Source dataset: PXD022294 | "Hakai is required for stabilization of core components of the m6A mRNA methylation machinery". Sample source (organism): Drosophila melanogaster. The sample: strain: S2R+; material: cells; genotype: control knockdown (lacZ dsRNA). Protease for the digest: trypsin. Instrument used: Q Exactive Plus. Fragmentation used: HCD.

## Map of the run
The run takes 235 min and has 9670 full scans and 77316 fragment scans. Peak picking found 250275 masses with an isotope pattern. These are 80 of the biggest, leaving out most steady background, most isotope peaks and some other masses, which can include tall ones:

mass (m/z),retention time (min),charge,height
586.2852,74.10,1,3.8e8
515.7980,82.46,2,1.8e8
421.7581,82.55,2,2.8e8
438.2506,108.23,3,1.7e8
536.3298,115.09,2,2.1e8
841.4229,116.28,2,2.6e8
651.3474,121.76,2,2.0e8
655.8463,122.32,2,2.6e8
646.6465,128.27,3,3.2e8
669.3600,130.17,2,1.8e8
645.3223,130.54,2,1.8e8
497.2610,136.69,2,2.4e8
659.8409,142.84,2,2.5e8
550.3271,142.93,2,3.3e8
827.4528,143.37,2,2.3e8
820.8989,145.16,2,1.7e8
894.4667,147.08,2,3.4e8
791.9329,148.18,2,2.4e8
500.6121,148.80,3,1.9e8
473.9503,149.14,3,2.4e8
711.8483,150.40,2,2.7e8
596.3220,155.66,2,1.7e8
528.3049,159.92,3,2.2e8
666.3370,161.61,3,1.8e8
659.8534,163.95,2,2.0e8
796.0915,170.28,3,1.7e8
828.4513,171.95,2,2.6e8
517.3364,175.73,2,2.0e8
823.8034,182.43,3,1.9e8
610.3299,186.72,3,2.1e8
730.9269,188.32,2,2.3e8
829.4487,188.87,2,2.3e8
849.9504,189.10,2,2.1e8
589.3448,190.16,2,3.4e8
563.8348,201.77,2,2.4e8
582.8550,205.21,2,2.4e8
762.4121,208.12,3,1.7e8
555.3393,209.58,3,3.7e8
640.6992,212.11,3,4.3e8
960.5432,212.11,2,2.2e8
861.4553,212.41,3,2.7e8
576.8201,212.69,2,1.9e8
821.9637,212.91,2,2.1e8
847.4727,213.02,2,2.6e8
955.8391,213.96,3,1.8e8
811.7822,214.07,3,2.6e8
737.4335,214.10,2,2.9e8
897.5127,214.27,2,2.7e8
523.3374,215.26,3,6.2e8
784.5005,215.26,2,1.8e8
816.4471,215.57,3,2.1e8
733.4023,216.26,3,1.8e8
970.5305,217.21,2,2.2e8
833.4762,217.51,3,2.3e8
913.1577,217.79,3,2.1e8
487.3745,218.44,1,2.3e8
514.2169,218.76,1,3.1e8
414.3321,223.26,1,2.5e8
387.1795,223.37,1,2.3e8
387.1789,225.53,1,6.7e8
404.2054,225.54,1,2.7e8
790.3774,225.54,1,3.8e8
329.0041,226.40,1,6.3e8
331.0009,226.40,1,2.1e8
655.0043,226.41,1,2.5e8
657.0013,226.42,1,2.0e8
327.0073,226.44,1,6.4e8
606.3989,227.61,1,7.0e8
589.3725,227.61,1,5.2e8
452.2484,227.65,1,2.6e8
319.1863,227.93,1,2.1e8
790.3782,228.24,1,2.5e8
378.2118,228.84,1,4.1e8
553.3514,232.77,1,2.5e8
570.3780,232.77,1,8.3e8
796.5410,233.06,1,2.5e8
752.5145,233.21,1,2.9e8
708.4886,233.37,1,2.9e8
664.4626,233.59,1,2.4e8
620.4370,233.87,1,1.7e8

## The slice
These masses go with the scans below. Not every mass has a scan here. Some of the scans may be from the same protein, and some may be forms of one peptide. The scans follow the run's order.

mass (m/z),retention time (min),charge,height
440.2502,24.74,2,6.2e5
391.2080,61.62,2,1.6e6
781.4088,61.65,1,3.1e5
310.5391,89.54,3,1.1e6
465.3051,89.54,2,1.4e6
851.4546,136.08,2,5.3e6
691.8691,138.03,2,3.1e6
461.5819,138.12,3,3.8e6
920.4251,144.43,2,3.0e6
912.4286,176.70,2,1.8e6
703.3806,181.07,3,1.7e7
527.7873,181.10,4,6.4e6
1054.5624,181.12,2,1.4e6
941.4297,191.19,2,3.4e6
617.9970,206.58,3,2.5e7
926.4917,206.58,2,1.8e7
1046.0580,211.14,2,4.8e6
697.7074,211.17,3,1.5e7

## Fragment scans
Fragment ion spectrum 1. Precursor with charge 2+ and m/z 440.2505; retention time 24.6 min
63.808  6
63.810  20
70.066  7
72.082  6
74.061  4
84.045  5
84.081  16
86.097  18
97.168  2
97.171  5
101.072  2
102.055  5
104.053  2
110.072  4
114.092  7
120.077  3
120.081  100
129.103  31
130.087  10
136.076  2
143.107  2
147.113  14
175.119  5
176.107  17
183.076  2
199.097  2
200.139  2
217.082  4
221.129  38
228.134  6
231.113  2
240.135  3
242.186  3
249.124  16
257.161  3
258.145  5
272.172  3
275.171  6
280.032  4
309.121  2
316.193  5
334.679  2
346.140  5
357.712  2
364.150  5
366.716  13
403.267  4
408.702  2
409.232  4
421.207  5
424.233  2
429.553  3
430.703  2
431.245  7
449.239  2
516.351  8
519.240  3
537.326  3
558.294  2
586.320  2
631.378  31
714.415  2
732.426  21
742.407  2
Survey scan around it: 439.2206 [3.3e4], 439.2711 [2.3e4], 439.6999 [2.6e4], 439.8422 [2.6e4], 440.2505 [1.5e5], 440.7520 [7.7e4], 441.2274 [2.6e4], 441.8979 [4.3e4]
Interpreted peaks: 147.11 [y1 +K]; 275.17 [y2 +Q]; 403.27 [y3 +K]; 516.35 [y4 +L]; 631.38 [y5 +D]; 316.19 [y5(2+)]; 732.43 [y6 +T]; 366.72 [y6(2+)]; 249.12 [b2 +FT]; 364.15 [b3 +D]; 129.10 [y1-H2O]; 130.09 [y1-NH3]; 257.16 [y2-H2O]; 258.15 [y2-NH3]; 714.42 [y6-H2O]; 357.71 [y6-H2O(2+)]; 231.11 [b2-H2O]; 346.14 [b3-H2O]; 221.13 [a2]; 431.25 [precursor-H2O(2+)]; 217.08 [int(TD)]; 242.19 [int(LK)]; 74.06 [immonium T]; 84.05 [immonium Q-NH3]; 84.08 [immonium K-NH3]; 86.10 [immonium L/I]; 101.07 [immonium Q]; 120.08 [immonium F]
Suggested sequence: FTDLKQK
P(correct): 0.99
From: Serine/threonine-protein phosphatase 4 regulatory subunit 2 (PPP4R2r, Q9W2U4)

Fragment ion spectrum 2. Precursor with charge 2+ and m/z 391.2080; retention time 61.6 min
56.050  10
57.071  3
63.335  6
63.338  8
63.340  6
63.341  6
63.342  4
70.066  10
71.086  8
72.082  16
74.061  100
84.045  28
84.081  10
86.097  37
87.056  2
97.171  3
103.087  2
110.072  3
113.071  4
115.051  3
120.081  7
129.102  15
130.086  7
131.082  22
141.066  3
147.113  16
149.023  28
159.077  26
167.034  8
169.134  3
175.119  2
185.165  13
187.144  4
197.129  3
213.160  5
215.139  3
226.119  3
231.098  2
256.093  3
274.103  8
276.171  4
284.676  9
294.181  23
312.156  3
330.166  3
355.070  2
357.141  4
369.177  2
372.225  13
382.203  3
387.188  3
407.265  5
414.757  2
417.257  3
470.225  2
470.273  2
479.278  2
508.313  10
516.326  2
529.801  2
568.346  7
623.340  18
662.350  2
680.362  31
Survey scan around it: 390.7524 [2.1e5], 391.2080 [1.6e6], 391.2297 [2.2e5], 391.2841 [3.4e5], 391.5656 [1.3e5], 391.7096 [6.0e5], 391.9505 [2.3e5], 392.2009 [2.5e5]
Interpreted peaks: 147.11 [y1 +K]; 294.18 [y2 +F]; 407.27 [y3 +I]; 508.31 [y4 +T]; 623.34 [y5 +D]; 680.36 [y6 +G]; 159.08 [b2 +TG]; 274.10 [b3 +D]; 129.10 [y1-H2O]; 130.09 [y1-NH3]; 276.17 [y2-H2O]; 662.35 [y6-H2O]; 141.07 [b2-H2O]; 256.09 [b3-H2O]; 357.14 [b4-H2O]; 470.23 [b5-H2O]; 74.06 [a1]; 131.08 [a2]; 382.20 [precursor-H2O(2+)]; 187.14 [int(TI-CO)]; 197.13 [int(TI-H2O)]; 215.14 [int(TI)]; 312.16 [int(DTI-H2O)]; 330.17 [int(DTI)]; 387.19 [int(GDTI)]; 84.08 [immonium K-NH3]; 86.10 [immonium L/I]; 120.08 [immonium F]
Suggested sequence: TGDTIFK
P(correct): 0.99
From: Serine/threonine-protein phosphatase 4 regulatory subunit 2 (PPP4R2r, Q9W2U4)

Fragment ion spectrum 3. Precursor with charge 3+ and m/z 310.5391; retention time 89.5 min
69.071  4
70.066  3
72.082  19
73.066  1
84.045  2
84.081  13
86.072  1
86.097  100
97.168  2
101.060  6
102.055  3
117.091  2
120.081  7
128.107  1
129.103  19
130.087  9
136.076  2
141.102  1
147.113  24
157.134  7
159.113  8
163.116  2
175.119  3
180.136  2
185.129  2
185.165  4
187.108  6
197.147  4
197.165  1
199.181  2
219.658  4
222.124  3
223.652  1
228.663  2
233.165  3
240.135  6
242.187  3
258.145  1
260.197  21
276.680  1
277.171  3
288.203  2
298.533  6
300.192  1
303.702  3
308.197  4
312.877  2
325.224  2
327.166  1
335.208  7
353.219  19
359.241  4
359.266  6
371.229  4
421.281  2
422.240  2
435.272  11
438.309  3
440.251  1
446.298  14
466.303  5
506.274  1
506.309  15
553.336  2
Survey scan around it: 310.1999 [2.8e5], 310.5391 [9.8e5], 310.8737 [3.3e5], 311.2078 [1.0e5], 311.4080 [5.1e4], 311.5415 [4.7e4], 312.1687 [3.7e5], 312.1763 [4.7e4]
Interpreted peaks: 147.11 [y1 +K]; 260.20 [y2 +I]; 359.27 [y3 +V]; 180.14 [y3(2+)]; 446.30 [y4 +S]; 223.65 [y4(2+)]; 258.15 [b2 +EK]; 371.23 [b3 +L]; 129.10 [y1-H2O]; 130.09 [y1-NH3]; 242.19 [y2-H2O]; 240.14 [b2-H2O]; 353.22 [b3-H2O]; 466.30 [b4-H2O]; 553.34 [b5-H2O]; 277.17 [b5-H2O(2+)]; 102.06 [a1]; 159.11 [int(SV-CO)]; 187.11 [int(SV)]; 300.19 [int(LSV)]; 72.08 [immonium V]; 84.05 [immonium E-H2O]; 84.08 [immonium K-NH3]; 86.10 [immonium L/I]
Suggested sequence: EKLLSVIK
P(correct): 0.99
From: Serine/threonine-protein phosphatase 4 regulatory subunit 2 (PPP4R2r, Q9W2U4)

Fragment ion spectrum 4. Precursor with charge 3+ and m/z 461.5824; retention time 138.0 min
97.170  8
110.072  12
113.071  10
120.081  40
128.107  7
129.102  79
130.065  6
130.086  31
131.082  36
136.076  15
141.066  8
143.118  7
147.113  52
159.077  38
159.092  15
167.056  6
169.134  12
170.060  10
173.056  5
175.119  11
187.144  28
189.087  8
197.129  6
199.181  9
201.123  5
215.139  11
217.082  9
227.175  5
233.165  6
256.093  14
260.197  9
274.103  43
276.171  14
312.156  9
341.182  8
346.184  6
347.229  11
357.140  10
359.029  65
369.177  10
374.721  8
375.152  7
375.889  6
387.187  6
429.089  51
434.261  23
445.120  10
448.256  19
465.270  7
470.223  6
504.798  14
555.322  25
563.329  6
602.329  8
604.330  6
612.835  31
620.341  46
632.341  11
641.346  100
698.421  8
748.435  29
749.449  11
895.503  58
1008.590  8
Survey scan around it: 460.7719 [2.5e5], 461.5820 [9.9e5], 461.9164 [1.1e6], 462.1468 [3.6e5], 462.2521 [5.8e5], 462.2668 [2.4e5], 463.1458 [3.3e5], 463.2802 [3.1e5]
Against scan 2, this peptide measures about 601.32 Da heavier. Shared peaks include scan 2's b2, b3 and y1. Shifted by that mass: scan 2's y2 to 895.50 (y7 here), y3 to 1008.59 (y8 here).
Interpreted peaks: 147.11 [y1 +K]; 260.20 [y2 +L]; 347.23 [y3 +S]; 434.26 [y4 +S]; 620.34 [y5 +W]; 748.44 [y6 +K]; 374.72 [y6(2+)]; 895.50 [y7 +F]; 448.26 [y7(2+)]; 1008.59 [y8 +I]; 504.80 [y8(2+)]; 555.32 [y9(2+) +T]; 612.84 [y10(2+) +D]; 641.35 [y11(2+) +G]; 159.08 [b2 +TG]; 274.10 [b3 +D]; 375.15 [b4 +T]; 129.10 [y1-H2O]; 130.09 [y1-NH3]; 602.33 [y5-H2O]; 632.34 [y11-H2O(2+)]; 141.07 [b2-H2O]; 256.09 [b3-H2O]; 357.14 [b4-H2O]; 470.22 [b5-H2O]; 131.08 [a2]; 173.06 [int(GD)]; 187.14 [int(TI-CO)]; 189.09 [int(DT-CO)]; 197.13 [int(TI-H2O)]; 201.12 [int(SL)]; 215.14 [int(TI)]; 217.08 [int(DT)]; 276.17 [int(FK)]; 387.19 [int(GDTI)]; 120.08 [immonium F]; 159.09 [immonium W]
Suggested sequence: TGDTIFKWSSLK
P(correct): 0.99
From: Serine/threonine-protein phosphatase 4 regulatory subunit 2 (PPP4R2r, Q9W2U4)

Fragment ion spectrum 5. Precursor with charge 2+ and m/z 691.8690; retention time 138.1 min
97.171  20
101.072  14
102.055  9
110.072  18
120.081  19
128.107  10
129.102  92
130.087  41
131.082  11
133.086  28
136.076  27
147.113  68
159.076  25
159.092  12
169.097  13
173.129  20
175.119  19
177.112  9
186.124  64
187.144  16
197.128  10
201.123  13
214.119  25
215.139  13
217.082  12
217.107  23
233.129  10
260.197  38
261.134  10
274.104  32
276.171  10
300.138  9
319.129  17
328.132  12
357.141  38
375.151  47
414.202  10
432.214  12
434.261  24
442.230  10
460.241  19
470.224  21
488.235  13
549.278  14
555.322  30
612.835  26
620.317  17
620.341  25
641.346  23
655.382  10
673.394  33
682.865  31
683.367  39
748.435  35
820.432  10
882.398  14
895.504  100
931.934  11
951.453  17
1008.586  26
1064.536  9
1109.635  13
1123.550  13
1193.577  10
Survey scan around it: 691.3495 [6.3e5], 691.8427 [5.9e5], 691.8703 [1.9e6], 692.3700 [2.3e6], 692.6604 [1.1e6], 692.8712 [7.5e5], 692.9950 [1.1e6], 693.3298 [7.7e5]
The same neutral mass as scan 4, at another charge and at about the same time. Shared peaks include scan 4's y4, y5, y6, y7, y8, y9(2+), y10(2+) and y11(2+).
Interpreted peaks: 147.11 [y1 +K]; 260.20 [y2 +L]; 434.26 [y4 +SS]; 620.34 [y5 +W]; 748.44 [y6 +K]; 895.50 [y7 +F]; 1008.59 [y8 +I]; 1109.64 [y9 +T]; 555.32 [y9(2+)]; 612.84 [y10(2+) +D]; 641.35 [y11(2+) +G]; 159.08 [b2 +TG]; 274.10 [b3 +D]; 375.15 [b4 +T]; 488.24 [b5 +I]; 1123.55 [b10]; 129.10 [y1-H2O]; 130.09 [y1-NH3]; 357.14 [b4-H2O]; 470.22 [b5-H2O]; 131.08 [a2]; 460.24 [a5]; 682.87 [precursor-H2O(2+)]; 173.13 [int(SL-CO)]; 187.14 [int(TI-CO)]; 197.13 [int(TI-H2O)]; 201.12 [int(SL)]; 215.14 [int(TI)]; 217.08 [int(DT)]; 276.17 [int(FK)]; 549.28 [int(FKWS)]; 120.08 [immonium F]; 159.09 [immonium W]; 683.37 [precursor-H2O(2+) 13C]
Suggested sequence: TGDTIFKWSSLK
P(correct): 0.99
From: Serine/threonine-protein phosphatase 4 regulatory subunit 2 (PPP4R2r, Q9W2U4)

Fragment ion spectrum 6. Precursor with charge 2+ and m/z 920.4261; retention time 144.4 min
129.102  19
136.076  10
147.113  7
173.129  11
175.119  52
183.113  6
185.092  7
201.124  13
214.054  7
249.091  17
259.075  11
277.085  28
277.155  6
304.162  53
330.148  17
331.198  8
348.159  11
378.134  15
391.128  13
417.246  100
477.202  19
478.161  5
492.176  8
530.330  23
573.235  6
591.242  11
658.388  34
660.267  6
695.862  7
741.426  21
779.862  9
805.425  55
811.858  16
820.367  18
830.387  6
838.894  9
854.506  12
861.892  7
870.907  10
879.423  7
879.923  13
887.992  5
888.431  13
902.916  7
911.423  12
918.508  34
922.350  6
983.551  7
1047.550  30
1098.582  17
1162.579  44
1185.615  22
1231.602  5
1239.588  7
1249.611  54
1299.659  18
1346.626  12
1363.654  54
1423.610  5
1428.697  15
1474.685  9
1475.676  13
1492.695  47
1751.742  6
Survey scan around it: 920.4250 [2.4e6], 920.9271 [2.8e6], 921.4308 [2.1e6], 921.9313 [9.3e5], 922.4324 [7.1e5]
Interpreted peaks: 175.12 [y1 +R]; 304.16 [y2 +E]; 417.25 [y3 +L]; 530.33 [y4 +I]; 658.39 [y5 +Q]; 805.43 [y6 +M(ox)]; 918.51 [y7 +I]; 1047.55 [y8 +E]; 1162.58 [y9 +D]; 1249.61 [y10 +S]; 1363.65 [y11 +N]; 1492.70 [y12 +E]; 820.37 [y13(2+) +M(ox)]; 201.12 [b2 +VT]; 348.16 [b3 +M(ox)]; 477.20 [b4 +E]; 591.24 [b5 +N]; 922.35 [b8 +SDE]; 1423.61 [b12]; 741.43 [y6-CH4SO]; 854.51 [y7-CH4SO]; 983.55 [y8-CH4SO]; 1098.58 [y9-CH4SO]; 1185.62 [y10-CH4SO]; 1231.60 [y10-H2O]; 1299.66 [y11-CH4SO]; 1346.63 [y11-NH3]; 1428.70 [y12-CH4SO]; 1474.69 [y12-H2O]; 1475.68 [y12-NH3]; 811.86 [y13-NH3(2+)]; 861.89 [y14-H2O(2+)]; 183.11 [b2-H2O]; 330.15 [b3-H2O]; 573.24 [b5-H2O]; 660.27 [b6-H2O]; 173.13 [a2]; 888.43 [precursor-CH4SO(2+)]; 911.42 [precursor-H2O(2+)]; 249.09 [int(TM(ox))]; 259.08 [int(M(ox)E-H2O)]; 277.09 [int(M(ox)E)]; 378.13 [int(TM(ox)E)]; 391.13 [int(M(ox)EN)]; 478.16 [int(M(ox)ENS)]; 492.18 [int(TM(ox)EN)]
Suggested sequence: VTM(ox)ENSDEIM(ox)QILER
P(correct): 0.99
From: Serine/threonine-protein phosphatase 4 regulatory subunit 2 (PPP4R2r, Q9W2U4)

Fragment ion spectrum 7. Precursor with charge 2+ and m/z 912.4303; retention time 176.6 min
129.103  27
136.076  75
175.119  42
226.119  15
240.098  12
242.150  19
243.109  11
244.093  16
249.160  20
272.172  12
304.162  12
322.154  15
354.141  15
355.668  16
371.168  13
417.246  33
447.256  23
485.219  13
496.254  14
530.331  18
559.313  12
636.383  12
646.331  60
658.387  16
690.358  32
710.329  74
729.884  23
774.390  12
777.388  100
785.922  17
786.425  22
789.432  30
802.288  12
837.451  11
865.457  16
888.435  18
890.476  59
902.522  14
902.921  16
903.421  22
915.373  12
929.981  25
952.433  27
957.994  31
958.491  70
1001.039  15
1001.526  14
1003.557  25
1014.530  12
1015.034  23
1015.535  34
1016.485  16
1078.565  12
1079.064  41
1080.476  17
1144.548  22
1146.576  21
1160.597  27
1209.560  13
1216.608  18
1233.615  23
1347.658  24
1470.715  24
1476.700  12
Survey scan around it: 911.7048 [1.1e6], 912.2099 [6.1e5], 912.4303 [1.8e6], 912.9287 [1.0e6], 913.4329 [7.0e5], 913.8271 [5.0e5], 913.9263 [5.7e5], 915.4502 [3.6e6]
Against scan 6, the neutral mass is about 15.99 Da lighter. Recurring here: that scan's y1, y2, y3, y4 and y5. Shifted by that mass: scan 6's y6 to 789.43, y7 to 902.52, y9 to 1146.58, y10 to 1233.62, y11 to 1347.66.
Interpreted peaks: 175.12 [y1 +R]; 304.16 [y2 +E]; 417.25 [y3 +L]; 530.33 [y4 +I]; 658.39 [y5 +Q]; 789.43 [y6 +M]; 902.52 [y7 +I]; 1146.58 [y9 +DE]; 1233.62 [y10 +S]; 1347.66 [y11 +N]; 1476.70 [y12 +E]; 1014.53 [y8-NH3]; 903.42 [precursor-H2O(2+)]
Suggested sequence: VTM(ox)ENSDEIMQILER
P(correct): 0.99
From: Serine/threonine-protein phosphatase 4 regulatory subunit 2 (PPP4R2r, Q9W2U4)

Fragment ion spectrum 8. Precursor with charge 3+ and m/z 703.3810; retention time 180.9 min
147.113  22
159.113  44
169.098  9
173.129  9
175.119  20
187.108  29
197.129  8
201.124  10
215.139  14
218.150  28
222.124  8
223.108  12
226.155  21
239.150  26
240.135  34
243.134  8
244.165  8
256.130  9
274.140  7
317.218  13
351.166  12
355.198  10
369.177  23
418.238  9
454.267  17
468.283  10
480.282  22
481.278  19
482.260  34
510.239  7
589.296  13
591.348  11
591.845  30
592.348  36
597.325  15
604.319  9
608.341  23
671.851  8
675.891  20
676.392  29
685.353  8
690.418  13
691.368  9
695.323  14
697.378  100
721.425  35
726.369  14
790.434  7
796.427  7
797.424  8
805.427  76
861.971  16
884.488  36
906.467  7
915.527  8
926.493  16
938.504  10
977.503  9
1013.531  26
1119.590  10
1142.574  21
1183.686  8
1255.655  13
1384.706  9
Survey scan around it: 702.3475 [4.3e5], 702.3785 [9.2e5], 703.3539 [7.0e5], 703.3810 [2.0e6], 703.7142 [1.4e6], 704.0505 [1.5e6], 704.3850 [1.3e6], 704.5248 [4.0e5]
Interpreted peaks: 147.11 [y1 +K]; 218.15 [y2 +A]; 317.22 [y3 +V]; 159.11 [y3(2+)]; 480.28 [y4 +Y]; 608.34 [y5 +Q]; 721.43 [y6 +L]; 884.49 [y7 +Y]; 1013.53 [y8 +E]; 1142.57 [y9 +E]; 1255.66 [y10 +L]; 1384.71 [y11 +E]; 805.43 [y13(2+) +PK]; 861.97 [y14(2+) +I]; 926.49 [y15(2+) +E]; 201.12 [y2-NH3]; 796.43 [y13-H2O(2+)]; 239.15 [b2-H2O]; 240.14 [b2-NH3]; 369.18 [b3-NH3]; 481.28 [b4-H2O]; 482.26 [b4-NH3]; 418.24 [b7-H2O(2+)]; 604.32 [b10-NH3(2+)]; 685.35 [b11-H2O(2+)]; 697.38 [precursor-H2O(3+)]; 215.14 [int(EI-CO)]; 226.16 [int(PK)]; 243.13 [int(EI)]; 355.20 [int(PKE)]; 468.28 [int(KEIP)]; 597.33 [int(PKELE)]; 726.37 [int(PKELEE)]
Suggested sequence: QKEIPKELEEYLQYVAK
P(correct): 0.99
From: Serine/threonine-protein phosphatase 4 regulatory subunit 2 (PPP4R2r, Q9W2U4)

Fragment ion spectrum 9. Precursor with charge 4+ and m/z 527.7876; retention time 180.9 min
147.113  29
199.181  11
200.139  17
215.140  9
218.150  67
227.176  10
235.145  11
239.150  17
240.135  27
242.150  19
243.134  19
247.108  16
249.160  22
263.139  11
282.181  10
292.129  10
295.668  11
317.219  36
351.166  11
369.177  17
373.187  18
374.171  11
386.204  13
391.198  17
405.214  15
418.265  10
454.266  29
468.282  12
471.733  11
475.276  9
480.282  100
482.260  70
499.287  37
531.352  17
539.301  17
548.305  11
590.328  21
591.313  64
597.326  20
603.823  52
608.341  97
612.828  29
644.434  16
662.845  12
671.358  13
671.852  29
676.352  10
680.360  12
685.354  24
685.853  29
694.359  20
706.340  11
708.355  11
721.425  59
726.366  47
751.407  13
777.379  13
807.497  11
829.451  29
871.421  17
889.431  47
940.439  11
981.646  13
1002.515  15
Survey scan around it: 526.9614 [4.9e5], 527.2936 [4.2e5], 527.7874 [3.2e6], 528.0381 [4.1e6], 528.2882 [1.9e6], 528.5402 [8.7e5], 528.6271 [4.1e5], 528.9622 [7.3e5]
The same neutral mass as scan 8, at another charge and at about the same time. Recurring here: scan 8's y1, y2, y3, y4, y5 and y6.
Interpreted peaks: 147.11 [y1 +K]; 218.15 [y2 +A]; 317.22 [y3 +V]; 480.28 [y4 +Y]; 608.34 [y5 +Q]; 721.43 [y6 +L]; 386.20 [b3 +QKE]; 499.29 [b4 +I]; 242.15 [b6(3+) +PK]; 548.31 [b9(2+) +ELE]; 612.83 [b10(2+) +E]; 694.36 [b11(2+) +Y]; 200.14 [y2-H2O]; 591.31 [y5-NH3]; 239.15 [b2-H2O]; 240.14 [b2-NH3]; 369.18 [b3-NH3]; 482.26 [b4-NH3]; 475.28 [b8-NH3(2+)]; 539.30 [b9-H2O(2+)]; 603.82 [b10-H2O(2+)]; 685.35 [b11-H2O(2+)]; 685.85 [b11-NH3(2+)]; 215.14 [int(EI-CO)]; 235.15 [int(YV-CO)]; 243.13 [int(EI)]; 263.14 [int(YV)]; 292.13 [int(QY)]; 405.21 [int(YLQ)]; 468.28 [int(KEIP)]; 597.33 [int(PKELE)]; 726.37 [int(PKELEE)]
Suggested sequence: QKEIPKELEEYLQYVAK
P(correct): 0.99
From: Serine/threonine-protein phosphatase 4 regulatory subunit 2 (PPP4R2r, Q9W2U4)
Further peaks fit a co-eluting peptide: KDFVSEAYLLTLGK, charge 3, m/z 528.63; its peaks: 391.20 [b3]; 418.27 [y4]; 531.35 [y5]; 644.43 [y6]; 706.34 [b6]; 777.38 [b7]; 807.50 [y7]; 940.44 [b8]

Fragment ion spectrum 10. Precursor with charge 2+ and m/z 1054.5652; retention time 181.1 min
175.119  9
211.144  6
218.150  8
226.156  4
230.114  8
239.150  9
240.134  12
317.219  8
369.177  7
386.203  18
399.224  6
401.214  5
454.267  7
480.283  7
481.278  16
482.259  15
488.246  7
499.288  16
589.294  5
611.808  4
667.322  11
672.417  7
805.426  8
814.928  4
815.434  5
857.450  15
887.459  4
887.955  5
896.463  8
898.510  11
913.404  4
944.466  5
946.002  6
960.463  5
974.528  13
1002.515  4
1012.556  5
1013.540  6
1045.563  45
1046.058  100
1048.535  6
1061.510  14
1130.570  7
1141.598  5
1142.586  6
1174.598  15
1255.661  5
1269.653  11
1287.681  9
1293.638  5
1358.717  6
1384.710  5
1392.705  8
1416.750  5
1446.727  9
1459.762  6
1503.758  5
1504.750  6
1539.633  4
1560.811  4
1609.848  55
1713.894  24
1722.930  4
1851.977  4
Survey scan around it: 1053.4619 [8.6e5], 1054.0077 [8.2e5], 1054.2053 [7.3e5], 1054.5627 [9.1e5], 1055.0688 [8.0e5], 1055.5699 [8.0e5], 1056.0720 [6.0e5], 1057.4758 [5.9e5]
Same neutral mass as scan 8, at another charge and at about the same time. The peaks in common include scan 8's y2, y3, y4, y8, y9, y10, y11 and y13(2+).
Interpreted peaks: 218.15 [y2 +AK]; 317.22 [y3 +V]; 480.28 [y4 +Y]; 1013.54 [y8]; 1142.59 [y9 +E]; 1255.66 [y10 +L]; 1384.71 [y11 +E]; 1609.85 [y13 +PK]; 805.43 [y13(2+)]; 1722.93 [y14 +I]; 1851.98 [y15 +E]; 386.20 [b3 +QKE]; 499.29 [b4 +I]; 814.93 [b13(2+)]; 896.46 [b14(2+) +Y]; 946.00 [b15(2+) +V]; 239.15 [b2-H2O]; 240.13 [b2-NH3]; 369.18 [b3-NH3]; 481.28 [b4-H2O]; 482.26 [b4-NH3]; 887.46 [b14-H2O(2+)]; 887.96 [b14-NH3(2+)]; 1045.56 [precursor-H2O(2+)]; 1046.06 [precursor-NH3(2+)]; 211.14 [int(IP)]; 226.16 [int(PK)]; 815.43 [b13(2+) 13C]
Suggested sequence: QKEIPKELEEYLQYVAK
P(correct): 0.99
From: Serine/threonine-protein phosphatase 4 regulatory subunit 2 (PPP4R2r, Q9W2U4)

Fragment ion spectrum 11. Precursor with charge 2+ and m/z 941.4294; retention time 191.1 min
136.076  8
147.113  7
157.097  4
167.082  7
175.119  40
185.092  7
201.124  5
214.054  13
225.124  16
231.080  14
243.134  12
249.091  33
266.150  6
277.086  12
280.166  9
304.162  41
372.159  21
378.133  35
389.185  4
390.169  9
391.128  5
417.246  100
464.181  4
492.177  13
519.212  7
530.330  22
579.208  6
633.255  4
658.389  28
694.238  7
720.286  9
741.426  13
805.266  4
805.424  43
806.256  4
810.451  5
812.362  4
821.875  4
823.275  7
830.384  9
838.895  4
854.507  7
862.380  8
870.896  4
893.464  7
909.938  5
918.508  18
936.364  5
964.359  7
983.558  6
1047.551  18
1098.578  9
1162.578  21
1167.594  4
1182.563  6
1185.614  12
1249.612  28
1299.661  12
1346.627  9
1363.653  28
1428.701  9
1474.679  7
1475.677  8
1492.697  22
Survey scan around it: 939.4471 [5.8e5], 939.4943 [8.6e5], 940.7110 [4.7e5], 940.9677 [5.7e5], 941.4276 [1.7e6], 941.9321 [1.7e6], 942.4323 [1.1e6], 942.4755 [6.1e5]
Against scan 6, this peptide measures about 42.01 Da heavier. Shared peaks include that scan's y5, y6, y7, y8, y9, y10, y11 and y12. Shifted by that mass: that scan's b2 to 243.13, b3 to 390.17, b4 to 519.21, b5 to 633.26, b8 to 964.36.
Interpreted peaks: 175.12 [y1 +R]; 304.16 [y2 +E]; 417.25 [y3 +L]; 530.33 [y4 +I]; 658.39 [y5 +Q]; 805.42 [y6 +M(ox)]; 918.51 [y7 +I]; 1047.55 [y8 +E]; 1162.58 [y9 +D]; 1249.61 [y10 +S]; 1363.65 [y11 +N]; 1492.70 [y12 +E]; 870.90 [y14(2+) +TM(ox)]; 243.13 [b2 +(ac)-VT]; 390.17 [b3 +M(ox)]; 519.21 [b4 +E]; 633.26 [b5 +N]; 720.29 [b6 +S]; 964.36 [b8 +DE]; 741.43 [y6-CH4SO]; 854.51 [y7-CH4SO]; 983.56 [y8-CH4SO]; 1098.58 [y9-CH4SO]; 1185.61 [y10-CH4SO]; 1299.66 [y11-CH4SO]; 1346.63 [y11-NH3]; 1428.70 [y12-CH4SO]; 1474.68 [y12-H2O]; 1475.68 [y12-NH3]; 838.90 [y14-CH4SO(2+)]; 862.38 [y14-NH3(2+)]; 225.12 [b2-H2O]; 372.16 [b3-H2O]; 936.36 [a8]; 231.08 [int(TM(ox)-H2O)]; 249.09 [int(TM(ox))]; 277.09 [int(M(ox)E)]; 378.13 [int(TM(ox)E)]; 389.19 [int(IM(ox)Q)]; 391.13 [int(M(ox)EN)]; 492.18 [int(TM(ox)EN)]
Suggested sequence: (ac)-VTM(ox)ENSDEIM(ox)QILER
P(correct): 0.99
From: Serine/threonine-protein phosphatase 4 regulatory subunit 2 (PPP4R2r, Q9W2U4)

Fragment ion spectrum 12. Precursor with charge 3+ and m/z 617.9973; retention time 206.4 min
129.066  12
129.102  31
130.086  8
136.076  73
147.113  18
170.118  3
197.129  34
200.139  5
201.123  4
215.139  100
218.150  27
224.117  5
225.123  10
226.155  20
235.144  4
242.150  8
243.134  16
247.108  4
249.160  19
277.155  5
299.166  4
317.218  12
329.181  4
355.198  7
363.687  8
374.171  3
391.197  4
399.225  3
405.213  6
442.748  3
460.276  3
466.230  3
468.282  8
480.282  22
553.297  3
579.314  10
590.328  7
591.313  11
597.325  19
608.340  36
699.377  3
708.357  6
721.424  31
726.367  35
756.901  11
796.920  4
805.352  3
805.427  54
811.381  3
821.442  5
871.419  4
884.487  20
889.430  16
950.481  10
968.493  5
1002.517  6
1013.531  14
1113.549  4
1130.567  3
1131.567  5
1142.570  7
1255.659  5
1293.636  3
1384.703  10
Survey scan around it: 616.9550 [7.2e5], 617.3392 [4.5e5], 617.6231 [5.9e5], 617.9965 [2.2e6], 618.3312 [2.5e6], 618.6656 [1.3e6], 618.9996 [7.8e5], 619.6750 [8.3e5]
Compared with scan 10, the neutral mass is about 256.15 Da lighter. The peaks in common include scan 10's y2, y3, y4, y8, y9, y10, y11 and y13(2+).
Interpreted peaks: 147.11 [y1 +K]; 218.15 [y2 +A]; 317.22 [y3 +V]; 480.28 [y4 +Y]; 608.34 [y5 +Q]; 721.42 [y6 +L]; 884.49 [y7 +Y]; 442.75 [y7(2+)]; 1013.53 [y8 +E]; 1142.57 [y9 +E]; 1255.66 [y10 +L]; 1384.70 [y11 +E]; 756.90 [y12(2+) +K]; 805.43 [y13(2+) +P]; 243.13 [b2 +EI]; 468.28 [b4 +PK]; 597.33 [b5 +E]; 299.17 [b5(2+)]; 968.49 [b8 +LEE]; 1131.57 [b9 +Y]; 129.10 [y1-H2O]; 130.09 [y1-NH3]; 200.14 [y2-H2O]; 201.12 [y2-NH3]; 591.31 [y5-NH3]; 796.92 [y13-NH3(2+)]; 225.12 [b2-H2O]; 579.31 [b5-H2O]; 821.44 [b7-H2O]; 950.48 [b8-H2O]; 1113.55 [b9-H2O]; 215.14 [a2]; 226.16 [int(PK)]; 242.15 [int(LQ)]; 249.16 [int(YL-CO)]; 277.16 [int(YL)]; 355.20 [int(PKE)]; 391.20 [int(QYV)]; 405.21 [int(YLQ)]; 726.37 [int(PKELEE)]; 136.08 [immonium Y]
Suggested sequence: EIPKELEEYLQYVAK
P(correct): 0.99
From: Serine/threonine-protein phosphatase 4 regulatory subunit 2 (PPP4R2r, Q9W2U4)

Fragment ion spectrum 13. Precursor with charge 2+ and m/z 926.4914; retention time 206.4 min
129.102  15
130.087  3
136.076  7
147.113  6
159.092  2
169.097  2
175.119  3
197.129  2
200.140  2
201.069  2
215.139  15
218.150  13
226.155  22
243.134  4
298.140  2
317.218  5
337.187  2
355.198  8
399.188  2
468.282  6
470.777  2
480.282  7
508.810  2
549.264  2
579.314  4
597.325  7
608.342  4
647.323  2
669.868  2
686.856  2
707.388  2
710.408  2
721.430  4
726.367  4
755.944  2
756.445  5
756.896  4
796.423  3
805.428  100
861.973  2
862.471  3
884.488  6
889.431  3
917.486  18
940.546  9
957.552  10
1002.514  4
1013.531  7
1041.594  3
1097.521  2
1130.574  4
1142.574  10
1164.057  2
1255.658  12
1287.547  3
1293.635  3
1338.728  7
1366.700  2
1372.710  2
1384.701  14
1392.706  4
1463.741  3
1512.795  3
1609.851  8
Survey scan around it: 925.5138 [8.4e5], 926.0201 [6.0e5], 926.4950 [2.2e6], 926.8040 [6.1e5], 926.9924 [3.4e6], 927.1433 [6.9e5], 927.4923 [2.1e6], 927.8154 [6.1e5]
Same neutral mass as scan 12, in a different charge state and at about the same time. The peaks in common include that scan's y6, y7, y8, y9, y10, y11, y12(2+) and y13(2+).
Interpreted peaks: 147.11 [y1 +K]; 218.15 [y2 +A]; 317.22 [y3 +V]; 480.28 [y4 +Y]; 608.34 [y5 +Q]; 721.43 [y6 +L]; 884.49 [y7 +Y]; 1013.53 [y8 +E]; 1142.57 [y9 +E]; 1255.66 [y10 +L]; 1384.70 [y11 +E]; 1512.80 [y12 +K]; 756.90 [y12(2+)]; 1609.85 [y13 +P]; 805.43 [y13(2+)]; 861.97 [y14(2+) +I]; 243.13 [b2 +EI]; 468.28 [b4 +PK]; 597.33 [b5 +E]; 710.41 [b6 +L]; 1372.71 [b11]; 686.86 [b11(2+)]; 129.10 [y1-H2O]; 130.09 [y1-NH3]; 200.14 [y2-H2O]; 1366.70 [y11-H2O]; 796.42 [y13-H2O(2+)]; 579.31 [b5-H2O]; 215.14 [a2]; 917.49 [precursor-H2O(2+)]; 226.16 [int(PK)]; 337.19 [int(PKE-H2O)]; 355.20 [int(PKE)]; 726.37 [int(PKELEE)]; 136.08 [immonium Y]; 862.47 [y14(2+) 13C]
Suggested sequence: EIPKELEEYLQYVAK
P(correct): 0.99
From: Serine/threonine-protein phosphatase 4 regulatory subunit 2 (PPP4R2r, Q9W2U4)

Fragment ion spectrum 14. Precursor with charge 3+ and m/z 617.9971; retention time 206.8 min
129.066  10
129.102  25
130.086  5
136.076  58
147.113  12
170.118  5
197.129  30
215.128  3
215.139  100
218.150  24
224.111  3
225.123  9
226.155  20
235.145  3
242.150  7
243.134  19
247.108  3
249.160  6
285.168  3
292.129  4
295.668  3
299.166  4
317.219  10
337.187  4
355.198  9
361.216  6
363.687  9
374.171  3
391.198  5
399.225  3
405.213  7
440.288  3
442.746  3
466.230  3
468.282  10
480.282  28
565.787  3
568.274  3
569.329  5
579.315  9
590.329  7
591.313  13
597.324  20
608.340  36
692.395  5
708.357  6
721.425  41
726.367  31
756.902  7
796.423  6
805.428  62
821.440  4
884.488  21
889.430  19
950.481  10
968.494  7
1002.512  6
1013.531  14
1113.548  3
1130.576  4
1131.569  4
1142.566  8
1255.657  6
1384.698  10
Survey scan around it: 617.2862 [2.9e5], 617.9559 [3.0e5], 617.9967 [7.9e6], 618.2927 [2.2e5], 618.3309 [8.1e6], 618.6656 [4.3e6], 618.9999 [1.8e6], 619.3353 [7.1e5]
The same precursor as scan 12 and at about the same time. Shared peaks include scan 12's y7, y7(2+), y8, y9, y10, y11, y12(2+) and y13(2+).
Interpreted peaks: 147.11 [y1 +K]; 218.15 [y2 +A]; 317.22 [y3 +V]; 480.28 [y4 +Y]; 608.34 [y5 +Q]; 721.43 [y6 +L]; 361.22 [y6(2+)]; 884.49 [y7 +Y]; 442.75 [y7(2+)]; 1013.53 [y8 +E]; 1142.57 [y9 +E]; 1255.66 [y10 +L]; 1384.70 [y11 +E]; 756.90 [y12(2+) +K]; 805.43 [y13(2+) +P]; 243.13 [b2 +EI]; 468.28 [b4 +PK]; 597.32 [b5 +E]; 299.17 [b5(2+)]; 968.49 [b8 +LEE]; 129.10 [y1-H2O]; 130.09 [y1-NH3]; 591.31 [y5-NH3]; 796.42 [y13-H2O(2+)]; 225.12 [b2-H2O]; 579.32 [b5-H2O]; 692.40 [b6-H2O]; 821.44 [b7-H2O]; 950.48 [b8-H2O]; 1113.55 [b9-H2O]; 215.14 [a2]; 440.29 [a4]; 569.33 [a5]; 226.16 [int(PK)]; 242.15 [int(LQ)]; 292.13 [int(QY)]; 337.19 [int(PKE-H2O)]; 355.20 [int(PKE)]; 391.20 [int(QYV)]; 405.21 [int(YLQ)]; 568.27 [int(YLQY)]; 726.37 [int(PKELEE)]; 136.08 [immonium Y]
Suggested sequence: EIPKELEEYLQYVAK
P(correct): 0.99
From: Serine/threonine-protein phosphatase 4 regulatory subunit 2 (PPP4R2r, Q9W2U4)

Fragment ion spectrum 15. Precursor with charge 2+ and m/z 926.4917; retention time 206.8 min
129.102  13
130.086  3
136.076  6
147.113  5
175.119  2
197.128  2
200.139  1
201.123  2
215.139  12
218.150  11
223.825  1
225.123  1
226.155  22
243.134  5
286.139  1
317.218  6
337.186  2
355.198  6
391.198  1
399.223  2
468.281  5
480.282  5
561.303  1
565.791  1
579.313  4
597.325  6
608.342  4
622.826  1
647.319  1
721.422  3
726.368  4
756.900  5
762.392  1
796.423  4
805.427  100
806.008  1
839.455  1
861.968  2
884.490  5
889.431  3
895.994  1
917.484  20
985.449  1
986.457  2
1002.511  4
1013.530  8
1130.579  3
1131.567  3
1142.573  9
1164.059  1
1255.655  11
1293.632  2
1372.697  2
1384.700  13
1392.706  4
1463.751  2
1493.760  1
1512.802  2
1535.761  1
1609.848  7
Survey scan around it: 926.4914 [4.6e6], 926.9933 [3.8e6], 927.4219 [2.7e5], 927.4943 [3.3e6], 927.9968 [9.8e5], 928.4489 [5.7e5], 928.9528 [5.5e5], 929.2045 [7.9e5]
Same precursor as scan 13 and at about the same time. The peaks in common include scan 13's y9, y10, y11, y12, y12(2+), y13, y13(2+) and y14(2+).
Interpreted peaks: 147.11 [y1 +K]; 218.15 [y2 +A]; 317.22 [y3 +V]; 480.28 [y4 +Y]; 608.34 [y5 +Q]; 721.42 [y6 +L]; 884.49 [y7 +Y]; 1013.53 [y8 +E]; 1142.57 [y9 +E]; 1255.66 [y10 +L]; 1384.70 [y11 +E]; 1512.80 [y12 +K]; 756.90 [y12(2+)]; 1609.85 [y13 +P]; 805.43 [y13(2+)]; 861.97 [y14(2+) +I]; 243.13 [b2 +EI]; 468.28 [b4 +PK]; 597.33 [b5 +E]; 839.46 [b7 +LE]; 1131.57 [b9 +EY]; 622.83 [b10(2+) +L]; 1372.70 [b11 +Q]; 1535.76 [b12 +Y]; 129.10 [y1-H2O]; 130.09 [y1-NH3]; 200.14 [y2-H2O]; 201.12 [y2-NH3]; 796.42 [y13-H2O(2+)]; 225.12 [b2-H2O]; 579.31 [b5-H2O]; 215.14 [a2]; 917.48 [precursor-H2O(2+)]; 226.16 [int(PK)]; 337.19 [int(PKE-H2O)]; 355.20 [int(PKE)]; 391.20 [int(QYV)]; 726.37 [int(PKELEE)]; 136.08 [immonium Y]
Suggested sequence: EIPKELEEYLQYVAK
P(correct): 0.99
From: Serine/threonine-protein phosphatase 4 regulatory subunit 2 (PPP4R2r, Q9W2U4)

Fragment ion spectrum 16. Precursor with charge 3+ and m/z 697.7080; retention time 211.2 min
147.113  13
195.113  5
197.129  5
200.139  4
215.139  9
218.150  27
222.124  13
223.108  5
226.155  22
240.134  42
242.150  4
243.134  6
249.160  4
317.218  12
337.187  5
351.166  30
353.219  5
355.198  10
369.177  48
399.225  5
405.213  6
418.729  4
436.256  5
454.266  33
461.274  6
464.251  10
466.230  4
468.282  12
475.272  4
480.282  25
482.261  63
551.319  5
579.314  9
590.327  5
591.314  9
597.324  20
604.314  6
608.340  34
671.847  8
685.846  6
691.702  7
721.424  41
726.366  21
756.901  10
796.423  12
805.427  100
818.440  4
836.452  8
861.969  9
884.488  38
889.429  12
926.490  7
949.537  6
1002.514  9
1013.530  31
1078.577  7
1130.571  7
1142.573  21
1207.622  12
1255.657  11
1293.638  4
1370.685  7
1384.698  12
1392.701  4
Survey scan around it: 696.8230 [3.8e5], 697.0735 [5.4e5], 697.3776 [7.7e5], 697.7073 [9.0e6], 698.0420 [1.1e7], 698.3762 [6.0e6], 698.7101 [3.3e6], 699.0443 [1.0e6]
Against scan 10, the neutral mass is about 17.01 Da lighter. Recurring here: that scan's y2, y3, y4, y8, y9, y10, y11 and y13(2+).
Interpreted peaks: 147.11 [y1 +K]; 218.15 [y2 +A]; 317.22 [y3 +V]; 480.28 [y4 +Y]; 608.34 [y5 +Q]; 721.42 [y6 +L]; 884.49 [y7 +Y]; 1013.53 [y8 +E]; 1142.57 [y9 +E]; 1255.66 [y10 +L]; 1384.70 [y11 +E]; 756.90 [y12(2+) +K]; 805.43 [y13(2+) +P]; 861.97 [y14(2+) +I]; 926.49 [y15(2+) +E]; 240.13 [b2 +(pyro)-QK]; 369.18 [b3 +E]; 482.26 [b4 +I]; 579.31 [b5 +P]; 836.45 [b7 +KE]; 418.73 [b7(2+)]; 949.54 [b8 +L]; 475.27 [b8(2+)]; 1078.58 [b9 +E]; 1207.62 [b10 +E]; 604.31 [b10(2+)]; 1370.69 [b11 +Y]; 685.85 [b11(2+)]; 200.14 [y2-H2O]; 591.31 [y5-NH3]; 796.42 [y13-H2O(2+)]; 222.12 [b2-H2O]; 223.11 [b2-NH3]; 351.17 [b3-H2O]; 464.25 [b4-H2O]; 818.44 [b7-H2O]; 454.27 [a4]; 551.32 [a5]; 691.70 [precursor-H2O(3+)]; 215.14 [int(EI-CO)]; 226.16 [int(PK)]; 242.15 [int(LQ)]; 243.13 [int(EI)]; 337.19 [int(PKE-H2O)]; 355.20 [int(PKE)]; 405.21 [int(YLQ)]; 468.28 [int(KEIP)]; 597.32 [int(PKELE)]; 726.37 [int(PKELEE)]
Suggested sequence: (pyro)-QKEIPKELEEYLQYVAK
P(correct): 0.99
From: Serine/threonine-protein phosphatase 4 regulatory subunit 2 (PPP4R2r, Q9W2U4)

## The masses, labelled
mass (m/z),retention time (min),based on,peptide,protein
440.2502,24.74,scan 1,FTDLKQK,PPP4R2r
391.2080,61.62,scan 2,TGDTIFK,PPP4R2r
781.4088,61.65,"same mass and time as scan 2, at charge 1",TGDTIFK,PPP4R2r
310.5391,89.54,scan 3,EKLLSVIK,PPP4R2r
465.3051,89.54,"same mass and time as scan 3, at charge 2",EKLLSVIK,PPP4R2r
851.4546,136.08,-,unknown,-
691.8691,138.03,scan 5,TGDTIFKWSSLK,PPP4R2r
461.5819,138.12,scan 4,TGDTIFKWSSLK,PPP4R2r
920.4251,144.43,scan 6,VTM(ox)ENSDEIM(ox)QILER,PPP4R2r
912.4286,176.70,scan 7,VTM(ox)ENSDEIMQILER,PPP4R2r
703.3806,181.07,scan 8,QKEIPKELEEYLQYVAK,PPP4R2r
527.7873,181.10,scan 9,QKEIPKELEEYLQYVAK,PPP4R2r
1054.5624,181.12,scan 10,QKEIPKELEEYLQYVAK,PPP4R2r
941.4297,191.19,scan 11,(ac)-VTM(ox)ENSDEIM(ox)QILER,PPP4R2r
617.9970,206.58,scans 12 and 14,EIPKELEEYLQYVAK,PPP4R2r
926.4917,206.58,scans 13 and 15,EIPKELEEYLQYVAK,PPP4R2r
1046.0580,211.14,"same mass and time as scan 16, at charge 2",(pyro)-QKEIPKELEEYLQYVAK,PPP4R2r
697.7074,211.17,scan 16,(pyro)-QKEIPKELEEYLQYVAK,PPP4R2r

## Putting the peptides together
- Scans 1, 2, 3, 4, 5, 6, 7, 8, 9, 10, 11, 12, 13, 14, 15 and 16: 7 peptides of Serine/threonine-protein phosphatase 4 regulatory subunit 2 (PPP4R2r, Q9W2U4). These scans cover residues 2-50 and 55-62 of its 609 residues.